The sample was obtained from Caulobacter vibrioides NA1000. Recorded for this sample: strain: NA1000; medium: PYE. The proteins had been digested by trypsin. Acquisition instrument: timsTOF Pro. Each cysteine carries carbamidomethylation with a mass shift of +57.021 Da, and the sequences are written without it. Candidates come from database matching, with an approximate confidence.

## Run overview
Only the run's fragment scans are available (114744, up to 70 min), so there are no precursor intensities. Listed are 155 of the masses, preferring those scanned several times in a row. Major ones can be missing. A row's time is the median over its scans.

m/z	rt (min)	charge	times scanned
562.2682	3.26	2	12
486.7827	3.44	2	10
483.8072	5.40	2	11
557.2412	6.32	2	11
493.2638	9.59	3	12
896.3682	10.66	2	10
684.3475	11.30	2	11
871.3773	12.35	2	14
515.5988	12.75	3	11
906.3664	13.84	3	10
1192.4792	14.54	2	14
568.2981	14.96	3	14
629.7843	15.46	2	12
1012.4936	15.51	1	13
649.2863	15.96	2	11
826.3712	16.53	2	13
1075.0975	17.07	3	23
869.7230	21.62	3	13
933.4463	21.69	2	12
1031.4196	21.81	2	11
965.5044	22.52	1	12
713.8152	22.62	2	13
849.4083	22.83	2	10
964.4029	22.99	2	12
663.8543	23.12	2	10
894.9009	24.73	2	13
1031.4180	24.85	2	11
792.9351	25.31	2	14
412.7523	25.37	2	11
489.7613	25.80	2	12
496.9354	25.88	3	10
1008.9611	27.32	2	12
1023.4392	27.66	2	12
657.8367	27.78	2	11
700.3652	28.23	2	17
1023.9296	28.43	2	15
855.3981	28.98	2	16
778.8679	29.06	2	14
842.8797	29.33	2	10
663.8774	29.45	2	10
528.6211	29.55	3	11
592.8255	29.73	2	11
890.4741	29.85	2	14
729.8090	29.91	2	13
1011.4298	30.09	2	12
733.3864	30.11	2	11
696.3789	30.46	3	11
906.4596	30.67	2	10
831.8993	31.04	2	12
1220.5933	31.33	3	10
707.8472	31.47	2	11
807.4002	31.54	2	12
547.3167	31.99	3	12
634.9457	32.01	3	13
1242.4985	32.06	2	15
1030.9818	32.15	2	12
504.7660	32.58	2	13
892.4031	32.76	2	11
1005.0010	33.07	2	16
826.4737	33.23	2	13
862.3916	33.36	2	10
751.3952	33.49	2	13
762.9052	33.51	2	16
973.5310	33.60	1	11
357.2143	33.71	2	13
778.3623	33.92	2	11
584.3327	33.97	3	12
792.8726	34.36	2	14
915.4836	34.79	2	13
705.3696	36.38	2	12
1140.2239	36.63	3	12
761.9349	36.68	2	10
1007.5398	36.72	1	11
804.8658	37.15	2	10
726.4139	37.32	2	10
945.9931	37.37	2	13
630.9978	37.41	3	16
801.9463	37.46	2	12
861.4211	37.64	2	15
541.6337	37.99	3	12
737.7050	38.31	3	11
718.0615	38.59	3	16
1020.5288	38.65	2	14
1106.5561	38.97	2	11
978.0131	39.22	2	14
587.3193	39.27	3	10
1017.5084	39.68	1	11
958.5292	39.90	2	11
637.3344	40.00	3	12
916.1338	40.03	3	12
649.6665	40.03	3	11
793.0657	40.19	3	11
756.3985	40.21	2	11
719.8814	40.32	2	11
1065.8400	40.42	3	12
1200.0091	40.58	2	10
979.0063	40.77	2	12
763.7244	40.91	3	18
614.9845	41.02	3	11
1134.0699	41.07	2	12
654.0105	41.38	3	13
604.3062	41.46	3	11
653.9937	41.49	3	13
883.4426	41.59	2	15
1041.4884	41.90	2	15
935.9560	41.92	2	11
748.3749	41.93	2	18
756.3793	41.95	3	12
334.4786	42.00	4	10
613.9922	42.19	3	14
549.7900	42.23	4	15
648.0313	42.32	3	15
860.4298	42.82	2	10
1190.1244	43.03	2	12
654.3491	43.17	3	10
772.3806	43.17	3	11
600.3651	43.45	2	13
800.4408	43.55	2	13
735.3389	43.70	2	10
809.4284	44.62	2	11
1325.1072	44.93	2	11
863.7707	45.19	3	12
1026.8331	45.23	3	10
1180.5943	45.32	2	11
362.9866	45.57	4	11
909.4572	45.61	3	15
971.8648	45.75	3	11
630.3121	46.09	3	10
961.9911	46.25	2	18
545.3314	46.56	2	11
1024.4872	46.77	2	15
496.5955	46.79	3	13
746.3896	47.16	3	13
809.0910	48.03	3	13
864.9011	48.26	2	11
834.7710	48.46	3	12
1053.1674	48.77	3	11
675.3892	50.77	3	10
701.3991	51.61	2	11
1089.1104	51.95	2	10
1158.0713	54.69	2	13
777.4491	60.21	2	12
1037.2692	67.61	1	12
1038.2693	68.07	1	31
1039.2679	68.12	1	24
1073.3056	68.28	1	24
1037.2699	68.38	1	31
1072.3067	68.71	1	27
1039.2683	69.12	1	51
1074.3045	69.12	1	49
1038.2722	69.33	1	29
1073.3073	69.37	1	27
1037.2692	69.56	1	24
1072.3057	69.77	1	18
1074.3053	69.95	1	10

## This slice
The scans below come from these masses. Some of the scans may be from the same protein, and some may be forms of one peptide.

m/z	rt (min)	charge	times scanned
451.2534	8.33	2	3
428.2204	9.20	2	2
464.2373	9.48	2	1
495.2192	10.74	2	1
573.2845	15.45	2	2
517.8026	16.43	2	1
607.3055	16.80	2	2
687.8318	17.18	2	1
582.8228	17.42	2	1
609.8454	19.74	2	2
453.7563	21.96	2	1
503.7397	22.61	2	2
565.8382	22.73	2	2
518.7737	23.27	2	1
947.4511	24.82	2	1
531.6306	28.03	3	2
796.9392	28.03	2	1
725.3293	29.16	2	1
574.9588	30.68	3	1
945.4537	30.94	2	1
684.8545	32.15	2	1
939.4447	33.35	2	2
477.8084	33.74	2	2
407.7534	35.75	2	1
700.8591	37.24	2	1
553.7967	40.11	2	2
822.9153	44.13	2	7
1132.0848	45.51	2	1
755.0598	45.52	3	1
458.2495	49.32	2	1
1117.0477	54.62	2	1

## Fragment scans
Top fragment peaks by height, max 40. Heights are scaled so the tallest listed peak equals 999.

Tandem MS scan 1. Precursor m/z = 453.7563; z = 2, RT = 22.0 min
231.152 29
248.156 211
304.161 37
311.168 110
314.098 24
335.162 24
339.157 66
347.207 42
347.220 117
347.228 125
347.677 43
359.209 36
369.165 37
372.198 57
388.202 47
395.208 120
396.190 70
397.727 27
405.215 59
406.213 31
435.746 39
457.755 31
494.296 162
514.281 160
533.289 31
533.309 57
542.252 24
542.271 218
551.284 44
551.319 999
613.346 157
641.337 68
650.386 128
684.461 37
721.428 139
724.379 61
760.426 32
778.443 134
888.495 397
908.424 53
Annotated peaks: 347.228 -> y3+; 396.190 -> b5-NH3+; 405.215 -> int. GFVT; 494.296 -> y4+; 533.309 -> y5-H2O+; 542.271 -> b6-H2O+; 551.319 -> y5+; 641.337 -> b7-H2O+; 650.386 -> y6+; 721.428 -> y7+; 760.426 -> y8-H2O+; 778.443 -> y8+
Best hit: QGAVGFVTK (prob. 99%)
From: Large ribosomal subunit protein bL27 (rpmA, B8GYX1)

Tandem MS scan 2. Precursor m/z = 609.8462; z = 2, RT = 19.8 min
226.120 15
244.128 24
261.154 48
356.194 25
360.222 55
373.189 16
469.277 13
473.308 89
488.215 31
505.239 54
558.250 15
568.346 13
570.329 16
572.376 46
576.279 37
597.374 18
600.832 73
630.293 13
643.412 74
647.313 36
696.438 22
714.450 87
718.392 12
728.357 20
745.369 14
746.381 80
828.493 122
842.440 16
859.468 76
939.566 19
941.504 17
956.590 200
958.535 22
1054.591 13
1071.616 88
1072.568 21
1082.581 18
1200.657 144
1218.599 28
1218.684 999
Annotated peaks: 244.128 -> y2-NH3+; 261.154 -> y2+; 356.194 -> int. NAAV; 360.222 -> y3+; 373.189 -> b3-H2O+; 473.308 -> y4+; 488.215 -> b4-NH3+; 505.239 -> b4+; 572.376 -> y5+; 576.279 -> b5+; 630.293 -> b6-NH3+; 643.412 -> y6+; 647.313 -> b6+; 714.450 -> y7+; 718.392 -> a7+; 746.381 -> b7+; 828.493 -> y8+; 842.440 -> b8-NH3+; 859.468 -> b8+; 939.566 -> y9-NH3+; 941.504 -> b9-NH3+; 956.590 -> y9+; 958.535 -> b9+; 1054.591 -> y10-NH3+; 1071.616 -> y10+; 1072.568 -> b10+; 1218.684 -> precursor+
Best hit: FDKNAAVIVNK (prob. 99%)
From: Large ribosomal subunit protein uL14 (rplN, B8H4E4)

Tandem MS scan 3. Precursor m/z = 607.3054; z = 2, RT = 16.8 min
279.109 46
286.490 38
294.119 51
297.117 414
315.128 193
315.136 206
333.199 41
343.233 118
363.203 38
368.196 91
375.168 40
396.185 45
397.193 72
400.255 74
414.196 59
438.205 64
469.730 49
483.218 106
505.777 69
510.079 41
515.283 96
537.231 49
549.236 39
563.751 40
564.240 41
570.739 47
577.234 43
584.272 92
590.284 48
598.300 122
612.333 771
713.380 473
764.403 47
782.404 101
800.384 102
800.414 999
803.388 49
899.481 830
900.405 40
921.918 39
Annotated peaks: 297.117 -> b3-H2O+; 315.128 -> b3+; 343.233 -> y3+; 396.185 -> b4-H2O+; 400.255 -> y4+; 414.196 -> b4+; 483.218 -> b5-H2O+; 515.283 -> y5+; 584.272 -> b6-H2O+; 598.300 -> precursor-H2O++; 612.333 -> y6+; 713.380 -> y7+; 782.404 -> y8-H2O+; 800.414 -> y8+; 899.481 -> y9+
Best hit: EGQVSTPDGPVK (prob. 99%)
From: Peptidyl-tRNA hydrolase (pth, B8GZU8)

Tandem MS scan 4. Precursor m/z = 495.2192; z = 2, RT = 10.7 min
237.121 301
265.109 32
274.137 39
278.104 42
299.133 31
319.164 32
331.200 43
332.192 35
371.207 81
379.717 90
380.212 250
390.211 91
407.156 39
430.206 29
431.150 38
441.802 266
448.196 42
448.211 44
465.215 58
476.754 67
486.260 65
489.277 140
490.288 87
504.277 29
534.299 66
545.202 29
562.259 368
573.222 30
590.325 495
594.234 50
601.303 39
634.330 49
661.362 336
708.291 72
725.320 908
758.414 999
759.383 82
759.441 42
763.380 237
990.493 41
Annotated peaks: 237.121 -> a2+; 407.156 -> int. YNE; 430.206 -> y4-H2O+; 448.211 -> y4+; 562.259 -> y5+; 708.291 -> y6-NH3+; 725.320 -> y6+
Best hit: TYYNESGR (prob. 90%)
From: Peptidyl-tRNA hydrolase (pth, B8GZU8)
Probable second peptide in the scan: QTPATVNTR/2 at m/z 494.26, with 390.211 -> y3+; 489.277 -> y4+; 590.325 -> y5+; 661.362 -> y6+; 758.414 -> y7+

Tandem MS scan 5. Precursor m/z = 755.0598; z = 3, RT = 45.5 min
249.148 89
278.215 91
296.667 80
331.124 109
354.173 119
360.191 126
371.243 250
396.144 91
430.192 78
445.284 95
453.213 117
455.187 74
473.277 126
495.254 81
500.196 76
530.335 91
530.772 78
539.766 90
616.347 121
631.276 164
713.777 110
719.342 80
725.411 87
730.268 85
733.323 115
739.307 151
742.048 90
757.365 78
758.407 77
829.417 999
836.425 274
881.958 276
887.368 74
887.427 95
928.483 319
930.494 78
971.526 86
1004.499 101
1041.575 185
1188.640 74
Annotated peaks: 331.124 -> int. SNE; 360.191 -> b3-H2O+; 371.243 -> y3+; 430.192 -> int. VSNE; 473.277 -> b4-H2O+; 631.276 -> int. PEGEAF; 829.417 -> y7+; 836.425 -> y15++; 928.483 -> y8+; 1004.499 -> b9+; 1041.575 -> y9+; 1188.640 -> y10+
Best hit: LYTITPEGEAFLVSNEQPVR (prob. 90%)
From: PadR-family transcriptional regulator (CCNA_03805, A0A0H3CG28)

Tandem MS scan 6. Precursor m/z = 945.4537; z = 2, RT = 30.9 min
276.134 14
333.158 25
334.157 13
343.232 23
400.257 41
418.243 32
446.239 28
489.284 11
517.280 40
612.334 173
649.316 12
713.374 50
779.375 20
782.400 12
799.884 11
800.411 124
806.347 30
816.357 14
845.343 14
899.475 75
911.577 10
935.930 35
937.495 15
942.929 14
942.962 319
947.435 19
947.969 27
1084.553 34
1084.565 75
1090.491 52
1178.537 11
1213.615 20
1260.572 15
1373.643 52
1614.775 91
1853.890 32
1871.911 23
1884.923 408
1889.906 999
Relative to scan 3, the neutral mass is about 676.30 Da heavier. The peaks in common include scan 3's y3+, y4+, y6+, y7+, y8+ and y9+. Moved by the same mass: that scan's b4+ to 1090.491 (b10+ here).
Annotated peaks: 276.134 -> b2+; 333.158 -> b3+; 343.232 -> y3+; 400.257 -> y4+; 418.243 -> a4+; 446.239 -> b4+; 489.284 -> a5+; 517.280 -> b5+; 612.334 -> y6+; 713.374 -> y7+; 779.375 -> y15++; 782.400 -> y8-H2O+; 800.411 -> y8+; 806.347 -> b7+; 899.475 -> y9+; 1084.565 -> y11+; 1090.491 -> b10+; 1213.615 -> y12+; 1260.572 -> b12-H2O+; 1373.643 -> y13+; 1614.775 -> y16+; 1889.906 -> precursor+
Best hit: FQGLACEGQVSTPDGPVK (prob. 99%)
From: Peptidyl-tRNA hydrolase (pth, B8GZU8)

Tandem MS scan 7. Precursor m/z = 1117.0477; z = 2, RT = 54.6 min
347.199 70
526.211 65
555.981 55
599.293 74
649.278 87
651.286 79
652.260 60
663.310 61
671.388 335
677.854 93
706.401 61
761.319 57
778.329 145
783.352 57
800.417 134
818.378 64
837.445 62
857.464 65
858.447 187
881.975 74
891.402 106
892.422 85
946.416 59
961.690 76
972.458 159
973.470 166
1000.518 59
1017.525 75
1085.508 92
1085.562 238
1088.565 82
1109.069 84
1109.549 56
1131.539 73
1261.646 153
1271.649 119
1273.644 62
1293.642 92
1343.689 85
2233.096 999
Annotated peaks: 347.199 -> y3+; 649.278 -> b6+; 671.388 -> y6+; 778.329 -> b7+; 800.417 -> y7+; 857.464 -> y8+; 891.402 -> b8+; 972.458 -> y9+; 973.470 -> y9+ isotope; 1085.562 -> y10+; 1261.646 -> b12+; 1271.649 -> y12+
Best hit: YAEVADEIASVLDGEPNLTAR (prob. 99%)
From: GAF domain-containing protein (CCNA_02362, A0A0H3CA94)

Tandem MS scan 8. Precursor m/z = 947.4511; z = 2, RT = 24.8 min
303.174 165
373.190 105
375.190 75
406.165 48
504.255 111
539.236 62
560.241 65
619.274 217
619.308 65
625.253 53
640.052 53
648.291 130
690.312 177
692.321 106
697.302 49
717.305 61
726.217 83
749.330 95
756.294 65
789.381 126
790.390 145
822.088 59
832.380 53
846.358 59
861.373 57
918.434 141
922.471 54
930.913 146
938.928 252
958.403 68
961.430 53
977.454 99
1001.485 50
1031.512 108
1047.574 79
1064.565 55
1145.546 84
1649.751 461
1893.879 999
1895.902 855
Annotated peaks: 303.174 -> y3+; 373.190 -> b3+; 504.255 -> y5+; 619.274 -> y6+; 648.291 -> b5+; 690.312 -> y7+; 749.330 -> b6+; 789.381 -> y8+; 846.358 -> b7-NH3+; 918.434 -> y9+; 938.928 -> precursor-NH3++; 1031.512 -> y10+; 1145.546 -> y11+; 1649.751 -> y15+; 1893.879 -> precursor+
Best hit: MIQM(+15.99)QTNLEVADNSGAR (prob. 90%)
From: Large ribosomal subunit protein uL14 (rplN, B8H4E4)

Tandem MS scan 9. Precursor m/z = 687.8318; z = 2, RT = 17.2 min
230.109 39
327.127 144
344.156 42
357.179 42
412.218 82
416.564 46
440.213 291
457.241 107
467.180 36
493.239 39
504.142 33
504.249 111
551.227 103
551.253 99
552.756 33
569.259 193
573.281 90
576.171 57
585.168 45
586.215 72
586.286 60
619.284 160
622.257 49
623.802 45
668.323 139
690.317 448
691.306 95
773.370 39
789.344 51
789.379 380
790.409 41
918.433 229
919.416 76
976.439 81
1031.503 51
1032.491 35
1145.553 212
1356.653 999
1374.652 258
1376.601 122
Relative to scan 8, this peptide measures about 519.24 Da lighter. Shared peaks include scan 8's y5+, y6+, y7+, y8+, y9+, y10+ and y11+.
Annotated peaks: 327.127 -> b3-NH3+; 344.156 -> b3+; 357.179 -> int. NLE; 440.213 -> b4-NH3+; 457.241 -> b4+; 504.249 -> y5+; 569.259 -> b5-NH3+; 573.281 -> y11++; 586.286 -> b5+; 619.284 -> y6+; 623.802 -> y12++; 668.323 -> b6-NH3+; 690.317 -> y7+; 789.379 -> y8+; 918.433 -> y9+; 1031.503 -> y10+; 1145.553 -> y11+; 1374.652 -> precursor+
Best hit: QTNLEVADNSGAR (prob. 99%)
From: Large ribosomal subunit protein uL14 (rplN, B8H4E4)

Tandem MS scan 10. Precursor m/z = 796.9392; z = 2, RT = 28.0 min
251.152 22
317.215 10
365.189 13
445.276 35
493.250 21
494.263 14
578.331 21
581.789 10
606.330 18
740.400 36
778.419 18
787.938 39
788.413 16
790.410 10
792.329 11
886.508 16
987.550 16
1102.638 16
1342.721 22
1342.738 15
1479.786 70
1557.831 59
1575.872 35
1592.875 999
Annotated peaks: 251.152 -> b2+; 317.215 -> y3+; 365.189 -> b4+; 445.276 -> y5+; 493.250 -> b5+; 606.330 -> b6+; 740.400 -> y15++; 778.419 -> b8+; 787.938 -> precursor-H2O++; 788.413 -> precursor-NH3++; 886.508 -> y9+; 987.550 -> y10+; 1342.738 -> y14+; 1479.786 -> y15+; 1592.875 -> precursor+
Best hit: LHGGQLTAEQIAGVAK (prob. 99%)
From: PadR-family transcriptional regulator (CCNA_03805, A0A0H3CG28)

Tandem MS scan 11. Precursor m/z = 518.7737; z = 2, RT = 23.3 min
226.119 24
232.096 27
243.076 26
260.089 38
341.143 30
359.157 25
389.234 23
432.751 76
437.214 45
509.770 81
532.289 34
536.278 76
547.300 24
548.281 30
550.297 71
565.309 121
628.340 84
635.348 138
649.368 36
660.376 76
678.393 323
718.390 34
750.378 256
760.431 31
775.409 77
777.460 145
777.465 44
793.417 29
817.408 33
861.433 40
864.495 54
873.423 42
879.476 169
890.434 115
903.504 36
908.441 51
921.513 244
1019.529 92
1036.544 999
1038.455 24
Annotated peaks: 260.089 -> b3+; 341.143 -> b4-H2O+; 359.157 -> b4+; 389.234 -> y6++; 432.751 -> y7++; 509.770 -> precursor-H2O++; 532.289 -> int. IRFD; 547.300 -> y4-H2O+; 548.281 -> y4-NH3+; 565.309 -> y4+; 628.340 -> b6+; 660.376 -> y5-H2O+; 678.393 -> y5+; 760.431 -> y6-NH3+; 775.409 -> b7+; 777.460 -> y6+; 864.495 -> y7+; 890.434 -> b8+; 903.504 -> y8-H2O+; 921.513 -> y8+; 1036.544 -> precursor+
Best hit: DGSVIRFDK (prob. 99%)
From: Large ribosomal subunit protein uL14 (rplN, B8H4E4)

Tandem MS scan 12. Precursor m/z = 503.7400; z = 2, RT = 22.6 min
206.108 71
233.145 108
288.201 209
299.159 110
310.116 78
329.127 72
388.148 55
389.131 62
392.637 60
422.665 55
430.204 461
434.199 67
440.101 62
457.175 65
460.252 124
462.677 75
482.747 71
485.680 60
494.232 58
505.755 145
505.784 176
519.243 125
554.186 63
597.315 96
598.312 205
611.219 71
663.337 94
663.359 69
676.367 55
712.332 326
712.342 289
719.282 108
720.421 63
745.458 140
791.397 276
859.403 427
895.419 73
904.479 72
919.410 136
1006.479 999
Annotated peaks: 288.201 -> y2+; 299.159 -> y5++; 310.116 -> int. DHG; 430.204 -> y7++; 460.252 -> y4+; 597.315 -> y5+; 712.342 -> y6+; 719.282 -> b6+; 859.403 -> y7+; 1006.479 -> precursor+
Best hit: FFDHGDLR (prob. 99%)
From: PadR-family transcriptional regulator (CCNA_03805, A0A0H3CG28)

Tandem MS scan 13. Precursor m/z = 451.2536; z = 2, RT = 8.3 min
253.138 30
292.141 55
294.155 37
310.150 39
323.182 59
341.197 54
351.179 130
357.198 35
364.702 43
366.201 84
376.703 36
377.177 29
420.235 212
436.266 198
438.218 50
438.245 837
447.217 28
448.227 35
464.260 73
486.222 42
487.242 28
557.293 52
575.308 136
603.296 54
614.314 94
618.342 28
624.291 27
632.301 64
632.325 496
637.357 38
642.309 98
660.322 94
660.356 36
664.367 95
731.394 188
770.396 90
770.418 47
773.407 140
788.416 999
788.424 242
Annotated peaks: 292.141 -> int. GHP; 294.155 -> int. VGH; 323.182 -> y3-H2O+; 341.197 -> y3+; 351.179 -> int. GVGH; 366.201 -> y7++; 420.235 -> y4-H2O+; 436.266 -> a5+; 438.245 -> y4+; 464.260 -> b5+; 575.308 -> y5+; 618.342 -> b7+; 632.325 -> y6+; 731.394 -> y7+; 788.416 -> y8+
Best hit: IGVGHPGHK (prob. 99%)
From: Peptidyl-tRNA hydrolase (pth, B8GZU8)

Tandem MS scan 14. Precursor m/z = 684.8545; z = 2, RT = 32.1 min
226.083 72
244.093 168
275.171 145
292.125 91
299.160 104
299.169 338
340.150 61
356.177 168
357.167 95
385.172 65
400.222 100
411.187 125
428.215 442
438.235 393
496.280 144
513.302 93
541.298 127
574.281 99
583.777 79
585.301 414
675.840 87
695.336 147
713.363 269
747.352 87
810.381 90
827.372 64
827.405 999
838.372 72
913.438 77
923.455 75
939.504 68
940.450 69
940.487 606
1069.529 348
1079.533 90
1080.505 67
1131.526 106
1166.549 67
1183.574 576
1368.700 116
Annotated peaks: no assignments
Best hit: none found
Several fragments fit a peptide of similar m/z: ALNEINQFYQK/2 at m/z 684.35, with 275.171 -> y2+; 299.169 -> b3+; 428.215 -> b4+; 438.235 -> y3+; 541.298 -> b5+; 585.301 -> y4+; 713.363 -> y5+; 827.405 -> y6+; 940.487 -> y7+; 1069.529 -> y8+; 1183.574 -> y9+

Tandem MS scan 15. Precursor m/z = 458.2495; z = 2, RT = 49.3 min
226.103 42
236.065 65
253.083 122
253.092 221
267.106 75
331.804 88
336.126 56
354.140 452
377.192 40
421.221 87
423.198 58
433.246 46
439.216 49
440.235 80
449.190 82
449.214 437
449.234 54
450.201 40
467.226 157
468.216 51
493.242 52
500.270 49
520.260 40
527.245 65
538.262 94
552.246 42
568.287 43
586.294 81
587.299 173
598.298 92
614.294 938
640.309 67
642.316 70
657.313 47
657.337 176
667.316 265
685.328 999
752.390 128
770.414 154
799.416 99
Annotated peaks: 253.092 -> b2+; 336.126 -> b3-H2O+; 354.140 -> b3+; 433.246 -> int. TLFA; 449.214 -> b4-H2O+; 467.226 -> b4+; 586.294 -> a5+; 614.294 -> b5+; 657.337 -> a6+; 667.316 -> b6-H2O+; 685.328 -> b6+
Best hit: DHTLFALV (prob. 95%)
From: Large ribosomal subunit protein bL27 (rpmA, B8GYX1)

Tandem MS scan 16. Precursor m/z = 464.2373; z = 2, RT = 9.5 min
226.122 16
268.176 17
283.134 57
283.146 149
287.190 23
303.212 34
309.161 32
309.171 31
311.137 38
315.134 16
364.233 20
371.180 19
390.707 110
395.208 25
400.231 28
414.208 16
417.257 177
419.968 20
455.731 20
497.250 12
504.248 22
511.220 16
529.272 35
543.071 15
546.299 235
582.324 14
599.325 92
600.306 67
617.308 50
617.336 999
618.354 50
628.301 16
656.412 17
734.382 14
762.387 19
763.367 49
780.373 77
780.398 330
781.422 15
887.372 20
Annotated peaks: 283.146 -> a2+; 303.212 -> y2+; 309.171 -> y5++; 311.137 -> b2+; 390.707 -> y6++; 400.231 -> y3-NH3+; 417.257 -> y3+; 455.731 -> precursor-NH3++; 511.220 -> b4+; 529.272 -> y4-NH3+; 546.299 -> y4+; 599.325 -> y5-H2O+; 600.306 -> y5-NH3+; 617.336 -> y5+; 762.387 -> y6-H2O+; 763.367 -> y6-NH3+; 780.398 -> y6+
Best hit: FYAENKR (prob. 99%)
From: Nucleoside-diphosphate-sugar epimerase (CCNA_01108, A0A0H3C7B7)

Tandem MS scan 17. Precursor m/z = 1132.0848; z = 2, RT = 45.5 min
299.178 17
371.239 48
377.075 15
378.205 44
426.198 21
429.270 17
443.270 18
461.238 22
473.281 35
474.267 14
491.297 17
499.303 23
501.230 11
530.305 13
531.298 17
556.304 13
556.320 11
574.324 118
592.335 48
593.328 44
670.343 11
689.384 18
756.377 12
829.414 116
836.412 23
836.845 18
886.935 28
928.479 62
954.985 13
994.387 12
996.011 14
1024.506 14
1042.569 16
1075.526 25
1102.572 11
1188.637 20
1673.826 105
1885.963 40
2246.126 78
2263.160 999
The same neutral mass as scan 5, at another charge and at about the same time. Shared peaks include scan 5's y3+, y7+, y8+, y10+ and y15++.
Annotated peaks: 371.239 -> y3+; 378.205 -> b3+; 461.238 -> int. EAFL; 473.281 -> b4-H2O+; 499.303 -> y4+; 574.324 -> b5-H2O+; 592.335 -> b5+; 689.384 -> b6+; 829.414 -> y7+; 836.412 -> y15++; 886.935 -> y16++; 928.479 -> y8+; 1075.526 -> b10+; 1188.637 -> y10+; 1885.963 -> y17+; 2263.160 -> precursor+
Best hit: LYTITPEGEAFLVSNEQPVR (prob. 90%)
From: PadR-family transcriptional regulator (CCNA_03805, A0A0H3CG28)

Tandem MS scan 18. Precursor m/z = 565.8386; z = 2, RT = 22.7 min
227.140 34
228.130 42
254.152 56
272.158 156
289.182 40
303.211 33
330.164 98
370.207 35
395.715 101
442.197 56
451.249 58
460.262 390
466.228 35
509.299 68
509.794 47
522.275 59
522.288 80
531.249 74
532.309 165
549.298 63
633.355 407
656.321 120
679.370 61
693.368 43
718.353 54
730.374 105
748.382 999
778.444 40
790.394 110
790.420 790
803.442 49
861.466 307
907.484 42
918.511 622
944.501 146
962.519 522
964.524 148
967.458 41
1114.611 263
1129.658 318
Annotated peaks: 395.715 -> y7++; 451.249 -> y8-NH3++; 509.299 -> y9++; 693.368 -> y6+; 790.420 -> y7+; 918.511 -> y8+
Best hit: IVKPGQVFSR (prob. 90%)
From: Nucleoside-diphosphate-sugar epimerase (CCNA_01108, A0A0H3C7B7)
Probable second peptide in the scan: AVTLDTATAAAK/2 at m/z 566.81, with 532.309 -> y6+; 633.355 -> y7+; 748.382 -> y8+; 861.466 -> y9+; 962.519 -> y10+

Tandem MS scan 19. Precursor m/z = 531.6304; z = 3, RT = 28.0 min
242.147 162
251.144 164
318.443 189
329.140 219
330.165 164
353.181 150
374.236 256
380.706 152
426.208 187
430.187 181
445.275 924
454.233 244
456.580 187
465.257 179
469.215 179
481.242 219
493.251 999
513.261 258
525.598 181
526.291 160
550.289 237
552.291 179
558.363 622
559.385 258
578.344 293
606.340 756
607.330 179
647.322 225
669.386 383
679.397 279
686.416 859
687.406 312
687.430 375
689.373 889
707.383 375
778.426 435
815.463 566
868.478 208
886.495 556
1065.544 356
The same neutral mass as scan 10, in a different charge state and at about the same time. Recurring here: that scan's b5+, b6+, b8+, y5+ and y9+.
Annotated peaks: 242.147 -> int. QL; 374.236 -> y4+; 380.706 -> b8-H2O++; 445.275 -> y5+; 454.233 -> b9++; 465.257 -> a5+; 493.251 -> b5+; 558.363 -> y6+; 578.344 -> a6+; 606.340 -> b6+; 669.386 -> y7-NH3+; 686.416 -> y7+; 689.373 -> b7-H2O+; 707.383 -> b7+; 778.426 -> b8+; 815.463 -> y8+; 868.478 -> y9-H2O+; 886.495 -> y9+
Best hit: LHGGQLTAEQIAGVAK (prob. 99%)
From: PadR-family transcriptional regulator (CCNA_03805, A0A0H3CG28)

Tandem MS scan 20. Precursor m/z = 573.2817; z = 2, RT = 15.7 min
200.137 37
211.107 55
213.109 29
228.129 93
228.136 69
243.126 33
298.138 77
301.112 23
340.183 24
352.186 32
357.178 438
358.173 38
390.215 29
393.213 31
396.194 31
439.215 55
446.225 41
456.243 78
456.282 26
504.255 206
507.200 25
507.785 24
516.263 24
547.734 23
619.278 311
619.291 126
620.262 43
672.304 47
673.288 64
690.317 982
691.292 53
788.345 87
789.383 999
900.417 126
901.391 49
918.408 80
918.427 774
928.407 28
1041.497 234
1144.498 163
Relative to scan 9, the neutral mass is about 229.10 Da lighter. Shared peaks include that scan's y5+, y6+, y7+, y8+ and y9+. Shifted by that mass: scan 9's b4+ to 228.136 (b2+ here), b5+ to 357.178 (b3+ here).
Annotated peaks: 200.137 -> a2+; 211.107 -> b2-NH3+; 228.136 -> b2+; 357.178 -> b3+; 390.215 -> y4+; 439.215 -> b4-NH3+; 456.243 -> b4+; 504.255 -> y5+; 516.263 -> y10++; 619.278 -> y6+; 672.304 -> y7-H2O+; 673.288 -> y7-NH3+; 690.317 -> y7+; 789.383 -> y8+; 900.417 -> b9+; 901.391 -> y9-NH3+; 918.427 -> y9+
Best hit: NLEVADNSGAR (prob. 99%)
From: Large ribosomal subunit protein uL14 (rplN, B8H4E4)

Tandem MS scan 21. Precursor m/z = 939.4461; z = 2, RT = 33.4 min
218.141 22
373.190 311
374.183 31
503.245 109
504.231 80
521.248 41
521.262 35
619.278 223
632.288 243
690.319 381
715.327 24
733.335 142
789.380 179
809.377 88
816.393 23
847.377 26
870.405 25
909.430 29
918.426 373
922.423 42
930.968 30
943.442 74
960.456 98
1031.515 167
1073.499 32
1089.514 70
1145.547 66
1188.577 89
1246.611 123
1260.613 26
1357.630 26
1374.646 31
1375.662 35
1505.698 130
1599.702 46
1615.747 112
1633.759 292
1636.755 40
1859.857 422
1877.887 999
Relative to scan 8, the neutral mass is about 16.01 Da lighter. Shared peaks include scan 8's b3+, y6+, y7+, y8+, y9+, y10+ and y11+. Moved by the same mass: that scan's b5+ to 632.288, b6+ to 733.335, y15+ to 1633.759.
Annotated peaks: 373.190 -> b3+; 504.231 -> b4+; 619.278 -> y6+; 632.288 -> b5+; 690.319 -> y7+; 715.327 -> b6-H2O+; 733.335 -> b6+; 789.380 -> y8+; 847.377 -> b7+; 918.426 -> y9+; 943.442 -> b8-NH3+; 960.456 -> b8+; 1031.515 -> y10+; 1089.514 -> b9+; 1145.547 -> y11+; 1188.577 -> b10+; 1246.611 -> y12+; 1357.630 -> b12-NH3+; 1374.646 -> b12+; 1505.698 -> y14+; 1615.747 -> y15-H2O+; 1633.759 -> y15+; 1877.887 -> precursor+
Best hit: MIQMQTNLEVADNSGAR (prob. 99%)
From: Large ribosomal subunit protein uL14 (rplN, B8H4E4)

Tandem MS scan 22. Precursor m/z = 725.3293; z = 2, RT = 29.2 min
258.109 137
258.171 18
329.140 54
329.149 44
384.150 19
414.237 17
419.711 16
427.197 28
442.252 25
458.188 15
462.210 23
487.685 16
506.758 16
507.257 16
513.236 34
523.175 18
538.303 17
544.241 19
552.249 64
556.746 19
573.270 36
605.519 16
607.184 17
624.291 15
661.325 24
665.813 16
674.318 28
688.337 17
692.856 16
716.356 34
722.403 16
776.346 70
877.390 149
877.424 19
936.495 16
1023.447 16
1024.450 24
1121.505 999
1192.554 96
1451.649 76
Annotated peaks: 258.109 -> b3+; 329.149 -> b4+; 552.249 -> y9-H2O++; 573.270 -> b6+; 661.325 -> y5+; 674.318 -> b7+; 776.346 -> y6+; 877.390 -> y7+; 1024.450 -> y8+; 1121.505 -> y9+; 1192.554 -> y10+
Best hit: ADAAPFTDEEIDR (prob. 99%)
From: Truncated hemoglobin (CCNA_03152, A0A0H3CE28)

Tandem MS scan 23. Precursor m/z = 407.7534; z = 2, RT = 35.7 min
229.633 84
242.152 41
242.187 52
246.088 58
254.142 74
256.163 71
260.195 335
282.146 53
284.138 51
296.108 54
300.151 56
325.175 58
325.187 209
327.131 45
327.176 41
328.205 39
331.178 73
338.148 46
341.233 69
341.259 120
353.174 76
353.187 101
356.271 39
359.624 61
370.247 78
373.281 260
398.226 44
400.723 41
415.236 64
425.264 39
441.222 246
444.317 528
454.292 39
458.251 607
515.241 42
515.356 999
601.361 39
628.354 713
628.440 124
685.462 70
Annotated peaks: 242.152 -> int. GLA; 242.187 -> y2-H2O+; 260.195 -> y2+; 282.146 -> b3-H2O+; 373.281 -> y3+; 444.317 -> y4+; 515.356 -> y5+; 628.440 -> y6+; 685.462 -> y7+
Best hit: EGLAAILK (prob. 99%)
From: Nucleoside-diphosphate-sugar epimerase (CCNA_01108, A0A0H3C7B7)

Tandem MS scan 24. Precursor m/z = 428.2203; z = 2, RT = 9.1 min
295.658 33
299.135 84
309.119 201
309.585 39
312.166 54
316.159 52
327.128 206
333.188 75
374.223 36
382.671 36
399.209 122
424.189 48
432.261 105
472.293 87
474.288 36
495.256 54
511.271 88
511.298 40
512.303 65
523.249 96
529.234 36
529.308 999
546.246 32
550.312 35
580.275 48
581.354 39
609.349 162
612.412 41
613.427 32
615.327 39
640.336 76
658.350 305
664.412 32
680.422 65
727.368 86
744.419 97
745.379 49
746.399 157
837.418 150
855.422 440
Annotated peaks: 299.135 -> a3+; 309.119 -> b3-H2O+; 316.159 -> y3-NH3+; 327.128 -> b3+; 333.188 -> y3+; 424.189 -> b4+; 432.261 -> y4+; 495.256 -> a5+; 511.298 -> y5-H2O+; 523.249 -> b5+; 529.308 -> y5+; 580.275 -> b6+; 640.336 -> y6-H2O+; 658.350 -> y6+; 727.368 -> y7+
Best hit: QS(-18.01)EPVGTR (prob. 80%); alternatively something unlisted (prob. 20%)
From: Large ribosomal subunit protein uL14 (rplN, B8H4E4), if the peptide is right

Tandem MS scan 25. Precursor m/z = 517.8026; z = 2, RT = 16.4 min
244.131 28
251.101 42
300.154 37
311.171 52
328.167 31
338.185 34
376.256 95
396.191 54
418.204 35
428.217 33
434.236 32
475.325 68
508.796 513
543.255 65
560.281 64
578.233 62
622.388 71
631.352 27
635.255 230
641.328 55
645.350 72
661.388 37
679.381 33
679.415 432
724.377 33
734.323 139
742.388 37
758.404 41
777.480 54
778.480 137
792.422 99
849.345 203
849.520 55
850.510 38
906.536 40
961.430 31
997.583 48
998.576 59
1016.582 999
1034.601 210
Relative to scan 1, the neutral mass is about 128.09 Da heavier. Shifted by that mass: scan 1's y3+ to 475.325 (y4+ here), y4+ to 622.388 (y5+ here), y5+ to 679.415 (y6+ here), y6+ to 778.480 (y7+ here), y7+ to 849.520 (y8+ here).
Annotated peaks: 338.185 -> b4-H2O+; 376.256 -> y3+; 396.191 -> b5-NH3+; 475.325 -> y4+; 508.796 -> precursor-H2O++; 543.255 -> b6-NH3+; 560.281 -> b6+; 622.388 -> y5+; 679.415 -> y6+; 742.388 -> b8-H2O+; 778.480 -> y7+; 849.520 -> y8+; 906.536 -> y9+; 1034.601 -> precursor+
Best hit: QGAVGFVTKK (prob. 99%)
From: Large ribosomal subunit protein bL27 (rpmA, B8GYX1)

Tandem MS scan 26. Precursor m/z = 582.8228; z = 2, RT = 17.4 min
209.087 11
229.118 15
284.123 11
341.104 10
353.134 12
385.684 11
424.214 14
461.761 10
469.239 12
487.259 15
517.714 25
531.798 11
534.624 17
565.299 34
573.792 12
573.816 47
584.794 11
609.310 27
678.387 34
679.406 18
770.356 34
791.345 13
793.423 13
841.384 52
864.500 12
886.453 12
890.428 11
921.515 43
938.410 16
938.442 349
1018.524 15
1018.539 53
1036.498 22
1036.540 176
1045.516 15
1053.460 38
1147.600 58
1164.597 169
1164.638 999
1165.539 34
Against scan 11, the neutral mass is about 128.10 Da heavier. Shared peaks include scan 11's y4+, y5+, y7+ and y8+. Shifted by that mass: that scan's b4+ to 487.259 (b5+ here), b8+ to 1018.539 (b9+ here).
Annotated peaks: 284.123 -> b3-NH3+; 469.239 -> b5-H2O+; 487.259 -> b5+; 565.299 -> y4+; 573.816 -> precursor-H2O++; 678.387 -> y5+; 864.500 -> y7+; 921.515 -> y8+; 1018.539 -> b9+; 1036.540 -> y9+; 1164.638 -> precursor+
Best hit: KDGSVIRFDK (prob. 99%)
From: Large ribosomal subunit protein uL14 (rplN, B8H4E4)

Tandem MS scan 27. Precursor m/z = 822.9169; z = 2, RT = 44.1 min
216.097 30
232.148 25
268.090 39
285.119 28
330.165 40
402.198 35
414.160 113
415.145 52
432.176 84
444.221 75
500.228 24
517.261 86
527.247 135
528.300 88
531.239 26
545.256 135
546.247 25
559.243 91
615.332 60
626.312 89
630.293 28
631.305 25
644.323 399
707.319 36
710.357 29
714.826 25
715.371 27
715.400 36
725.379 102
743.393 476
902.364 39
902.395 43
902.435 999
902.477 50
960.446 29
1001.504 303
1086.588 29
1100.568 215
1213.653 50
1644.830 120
Annotated peaks: 216.097 -> b2+; 285.119 -> b3-H2O+; 330.165 -> int. SEI; 414.160 -> b4-H2O+; 415.145 -> b4-NH3+; 432.176 -> b4+; 444.221 -> y4+; 517.261 -> a5+; 527.247 -> b5-H2O+; 545.256 -> b5+; 559.243 -> y5+; 626.312 -> b6-H2O+; 644.323 -> b6+; 715.371 -> y13++; 715.400 -> a7+; 725.379 -> b7-H2O+; 743.393 -> b7+; 902.435 -> y8+; 1001.504 -> y9+; 1086.588 -> b10+; 1100.568 -> y10+; 1213.653 -> y11+; 1644.830 -> precursor+
Best hit: SQSEIVVPVFDPDGR (prob. 99%)
From: GAF domain-containing protein (CCNA_02362, A0A0H3CA94)

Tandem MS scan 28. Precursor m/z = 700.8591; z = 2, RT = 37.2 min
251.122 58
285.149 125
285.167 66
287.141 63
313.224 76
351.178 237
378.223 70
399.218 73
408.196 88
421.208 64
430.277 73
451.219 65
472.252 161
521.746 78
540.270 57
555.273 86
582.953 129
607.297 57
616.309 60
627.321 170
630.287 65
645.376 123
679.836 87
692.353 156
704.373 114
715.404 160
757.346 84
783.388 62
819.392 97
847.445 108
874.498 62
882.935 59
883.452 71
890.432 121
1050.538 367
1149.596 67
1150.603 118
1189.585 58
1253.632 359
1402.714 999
Annotated peaks: 351.178 -> b3+; 408.196 -> b4+; 430.277 -> y4+; 521.746 -> b10++; 555.273 -> b5+; 692.353 -> precursor-NH3++; 715.404 -> y7+; 757.346 -> b7+; 1050.538 -> y10+; 1149.596 -> y11+
Best hit: HNVGFMAVDALAR (prob. 99%)
From: Peptidyl-tRNA hydrolase (pth, B8GZU8)

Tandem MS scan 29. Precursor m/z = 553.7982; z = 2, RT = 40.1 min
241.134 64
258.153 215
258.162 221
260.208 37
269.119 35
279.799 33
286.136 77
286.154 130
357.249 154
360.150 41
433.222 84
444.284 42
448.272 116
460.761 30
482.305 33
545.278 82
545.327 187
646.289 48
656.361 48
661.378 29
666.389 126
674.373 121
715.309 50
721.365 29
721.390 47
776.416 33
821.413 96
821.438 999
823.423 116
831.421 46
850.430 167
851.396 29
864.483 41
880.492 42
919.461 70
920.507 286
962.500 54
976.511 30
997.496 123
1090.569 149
Annotated peaks: 258.162 -> a2+; 286.154 -> b2+; 357.249 -> y3+; 433.222 -> b3+; 444.284 -> y4+; 460.761 -> y8++; 545.278 -> precursor-NH3++; 545.327 -> y5+; 656.361 -> y6-H2O+; 674.373 -> y6+; 821.438 -> y7+; 920.507 -> y8+
Best hit: WVFETSPLK (prob. 99%)
From: Nucleoside-diphosphate-sugar epimerase (CCNA_01108, A0A0H3C7B7)

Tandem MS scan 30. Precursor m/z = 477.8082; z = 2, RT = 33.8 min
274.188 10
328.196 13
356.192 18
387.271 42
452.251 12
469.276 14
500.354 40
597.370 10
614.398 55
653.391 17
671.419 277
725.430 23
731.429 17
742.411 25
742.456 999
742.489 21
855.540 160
Annotated peaks: 274.188 -> y2+; 356.192 -> int. LAGN; 387.271 -> y3+; 500.354 -> y4+; 597.370 -> y5-NH3+; 614.398 -> y5+; 671.419 -> y6+; 725.430 -> y7-NH3+; 742.456 -> y7+; 855.540 -> y8+
Best hit: VLAGNILVR (prob. 99%)
From: Large ribosomal subunit protein bL27 (rpmA, B8GYX1)

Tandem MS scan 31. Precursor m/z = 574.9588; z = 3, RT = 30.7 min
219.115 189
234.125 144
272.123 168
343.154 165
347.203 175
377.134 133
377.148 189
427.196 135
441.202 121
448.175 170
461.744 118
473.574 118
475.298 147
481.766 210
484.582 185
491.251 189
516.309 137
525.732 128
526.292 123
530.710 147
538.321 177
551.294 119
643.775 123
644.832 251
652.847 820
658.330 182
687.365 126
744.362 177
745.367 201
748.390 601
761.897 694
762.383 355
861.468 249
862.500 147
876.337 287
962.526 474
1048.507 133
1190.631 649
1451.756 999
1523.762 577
Annotated peaks: 272.123 -> b3+; 347.203 -> y3+; 377.148 -> int. FND; 475.298 -> y4+; 481.766 -> y9++; 652.847 -> y12++; 748.390 -> y7+; 761.897 -> y14++; 861.468 -> y8+; 962.526 -> y9+; 1190.631 -> y11+; 1451.756 -> y13+
Best hit: AEAFNDITLSADKATR (prob. 99%)
From: GAF domain-containing protein (CCNA_02362, A0A0H3CA94)

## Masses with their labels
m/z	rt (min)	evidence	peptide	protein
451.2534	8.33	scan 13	IGVGHPGHK	pth
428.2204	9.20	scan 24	QS(-18.01)EPVGTR (uncertain)	rplN, if the peptide is right
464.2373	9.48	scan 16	FYAENKR	Nucleoside-diphosphate-sugar epimerase (A0A0H3C7B7)
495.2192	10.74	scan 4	TYYNESGR	pth
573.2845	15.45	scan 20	NLEVADNSGAR	rplN
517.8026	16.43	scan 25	QGAVGFVTKK	rpmA
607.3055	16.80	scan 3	EGQVSTPDGPVK	pth
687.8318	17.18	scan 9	QTNLEVADNSGAR	rplN
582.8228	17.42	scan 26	KDGSVIRFDK	rplN
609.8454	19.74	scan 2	FDKNAAVIVNK	rplN
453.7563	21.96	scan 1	QGAVGFVTK	rpmA
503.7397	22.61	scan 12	FFDHGDLR	PadR-family transcriptional regulator (A0A0H3CG28)
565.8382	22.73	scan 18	IVKPGQVFSR	Nucleoside-diphosphate-sugar epimerase (A0A0H3C7B7)
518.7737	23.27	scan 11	DGSVIRFDK	rplN
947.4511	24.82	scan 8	MIQM(+15.99)QTNLEVADNSGAR	rplN
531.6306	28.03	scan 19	LHGGQLTAEQIAGVAK	PadR-family transcriptional regulator (A0A0H3CG28)
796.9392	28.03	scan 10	LHGGQLTAEQIAGVAK	PadR-family transcriptional regulator (A0A0H3CG28)
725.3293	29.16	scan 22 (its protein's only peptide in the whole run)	ADAAPFTDEEIDR	Truncated hemoglobin (A0A0H3CE28) (rests on one peptide)
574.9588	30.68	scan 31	AEAFNDITLSADKATR	GAF domain-containing protein (A0A0H3CA94)
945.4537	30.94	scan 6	FQGLACEGQVSTPDGPVK	pth
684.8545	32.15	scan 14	unknown	-
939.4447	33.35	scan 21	MIQMQTNLEVADNSGAR	rplN
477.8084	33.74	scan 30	VLAGNILVR	rpmA
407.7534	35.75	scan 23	EGLAAILK	Nucleoside-diphosphate-sugar epimerase (A0A0H3C7B7)
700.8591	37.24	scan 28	HNVGFMAVDALAR	pth
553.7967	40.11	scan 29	WVFETSPLK	Nucleoside-diphosphate-sugar epimerase (A0A0H3C7B7)
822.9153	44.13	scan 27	SQSEIVVPVFDPDGR	GAF domain-containing protein (A0A0H3CA94)
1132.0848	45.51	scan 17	LYTITPEGEAFLVSNEQPVR	PadR-family transcriptional regulator (A0A0H3CG28)
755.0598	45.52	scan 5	LYTITPEGEAFLVSNEQPVR	PadR-family transcriptional regulator (A0A0H3CG28)
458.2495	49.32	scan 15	DHTLFALV	rpmA
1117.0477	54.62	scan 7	YAEVADEIASVLDGEPNLTAR	GAF domain-containing protein (A0A0H3CA94)

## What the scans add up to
- Scans 1, 15, 25 and 30: 4 peptides of Large ribosomal subunit protein bL27 (rpmA, B8GYX1). These scans cover residues 31-39 and 56-73 of its 89 residues.
- Scans 2, 8, 9, 11, 20, 21 and 26: 6 peptides of Large ribosomal subunit protein uL14 (rplN, B8H4E4). These scans cover residues 1-17 and 72-89 of its 122 residues. Scan 24 may belong here too.
- Scans 3, 4, 6, 13 and 28: 5 peptides of Peptidyl-tRNA hydrolase (pth, B8GZU8). These scans cover residues 19-31, 42-59, 67-74 and 134-142 of its 205 residues.
- Scans 5, 10, 12, 17 and 19: 3 peptides of PadR-family transcriptional regulator (CCNA_03805, A0A0H3CG28). These scans cover residues 44-51, 111-130 and 165-180 of its 192 residues.
- Scans 7, 27 and 31: 3 peptides of GAF domain-containing protein (CCNA_02362, A0A0H3CA94). These scans cover residues 2-38 and 118-132 of its 164 residues.
- Scans 16, 18, 23 and 29: 4 peptides of Nucleoside-diphosphate-sugar epimerase (CCNA_01108, A0A0H3C7B7). These scans cover residues 112-120, 174-183, 249-255 and 276-283 of its 286 residues.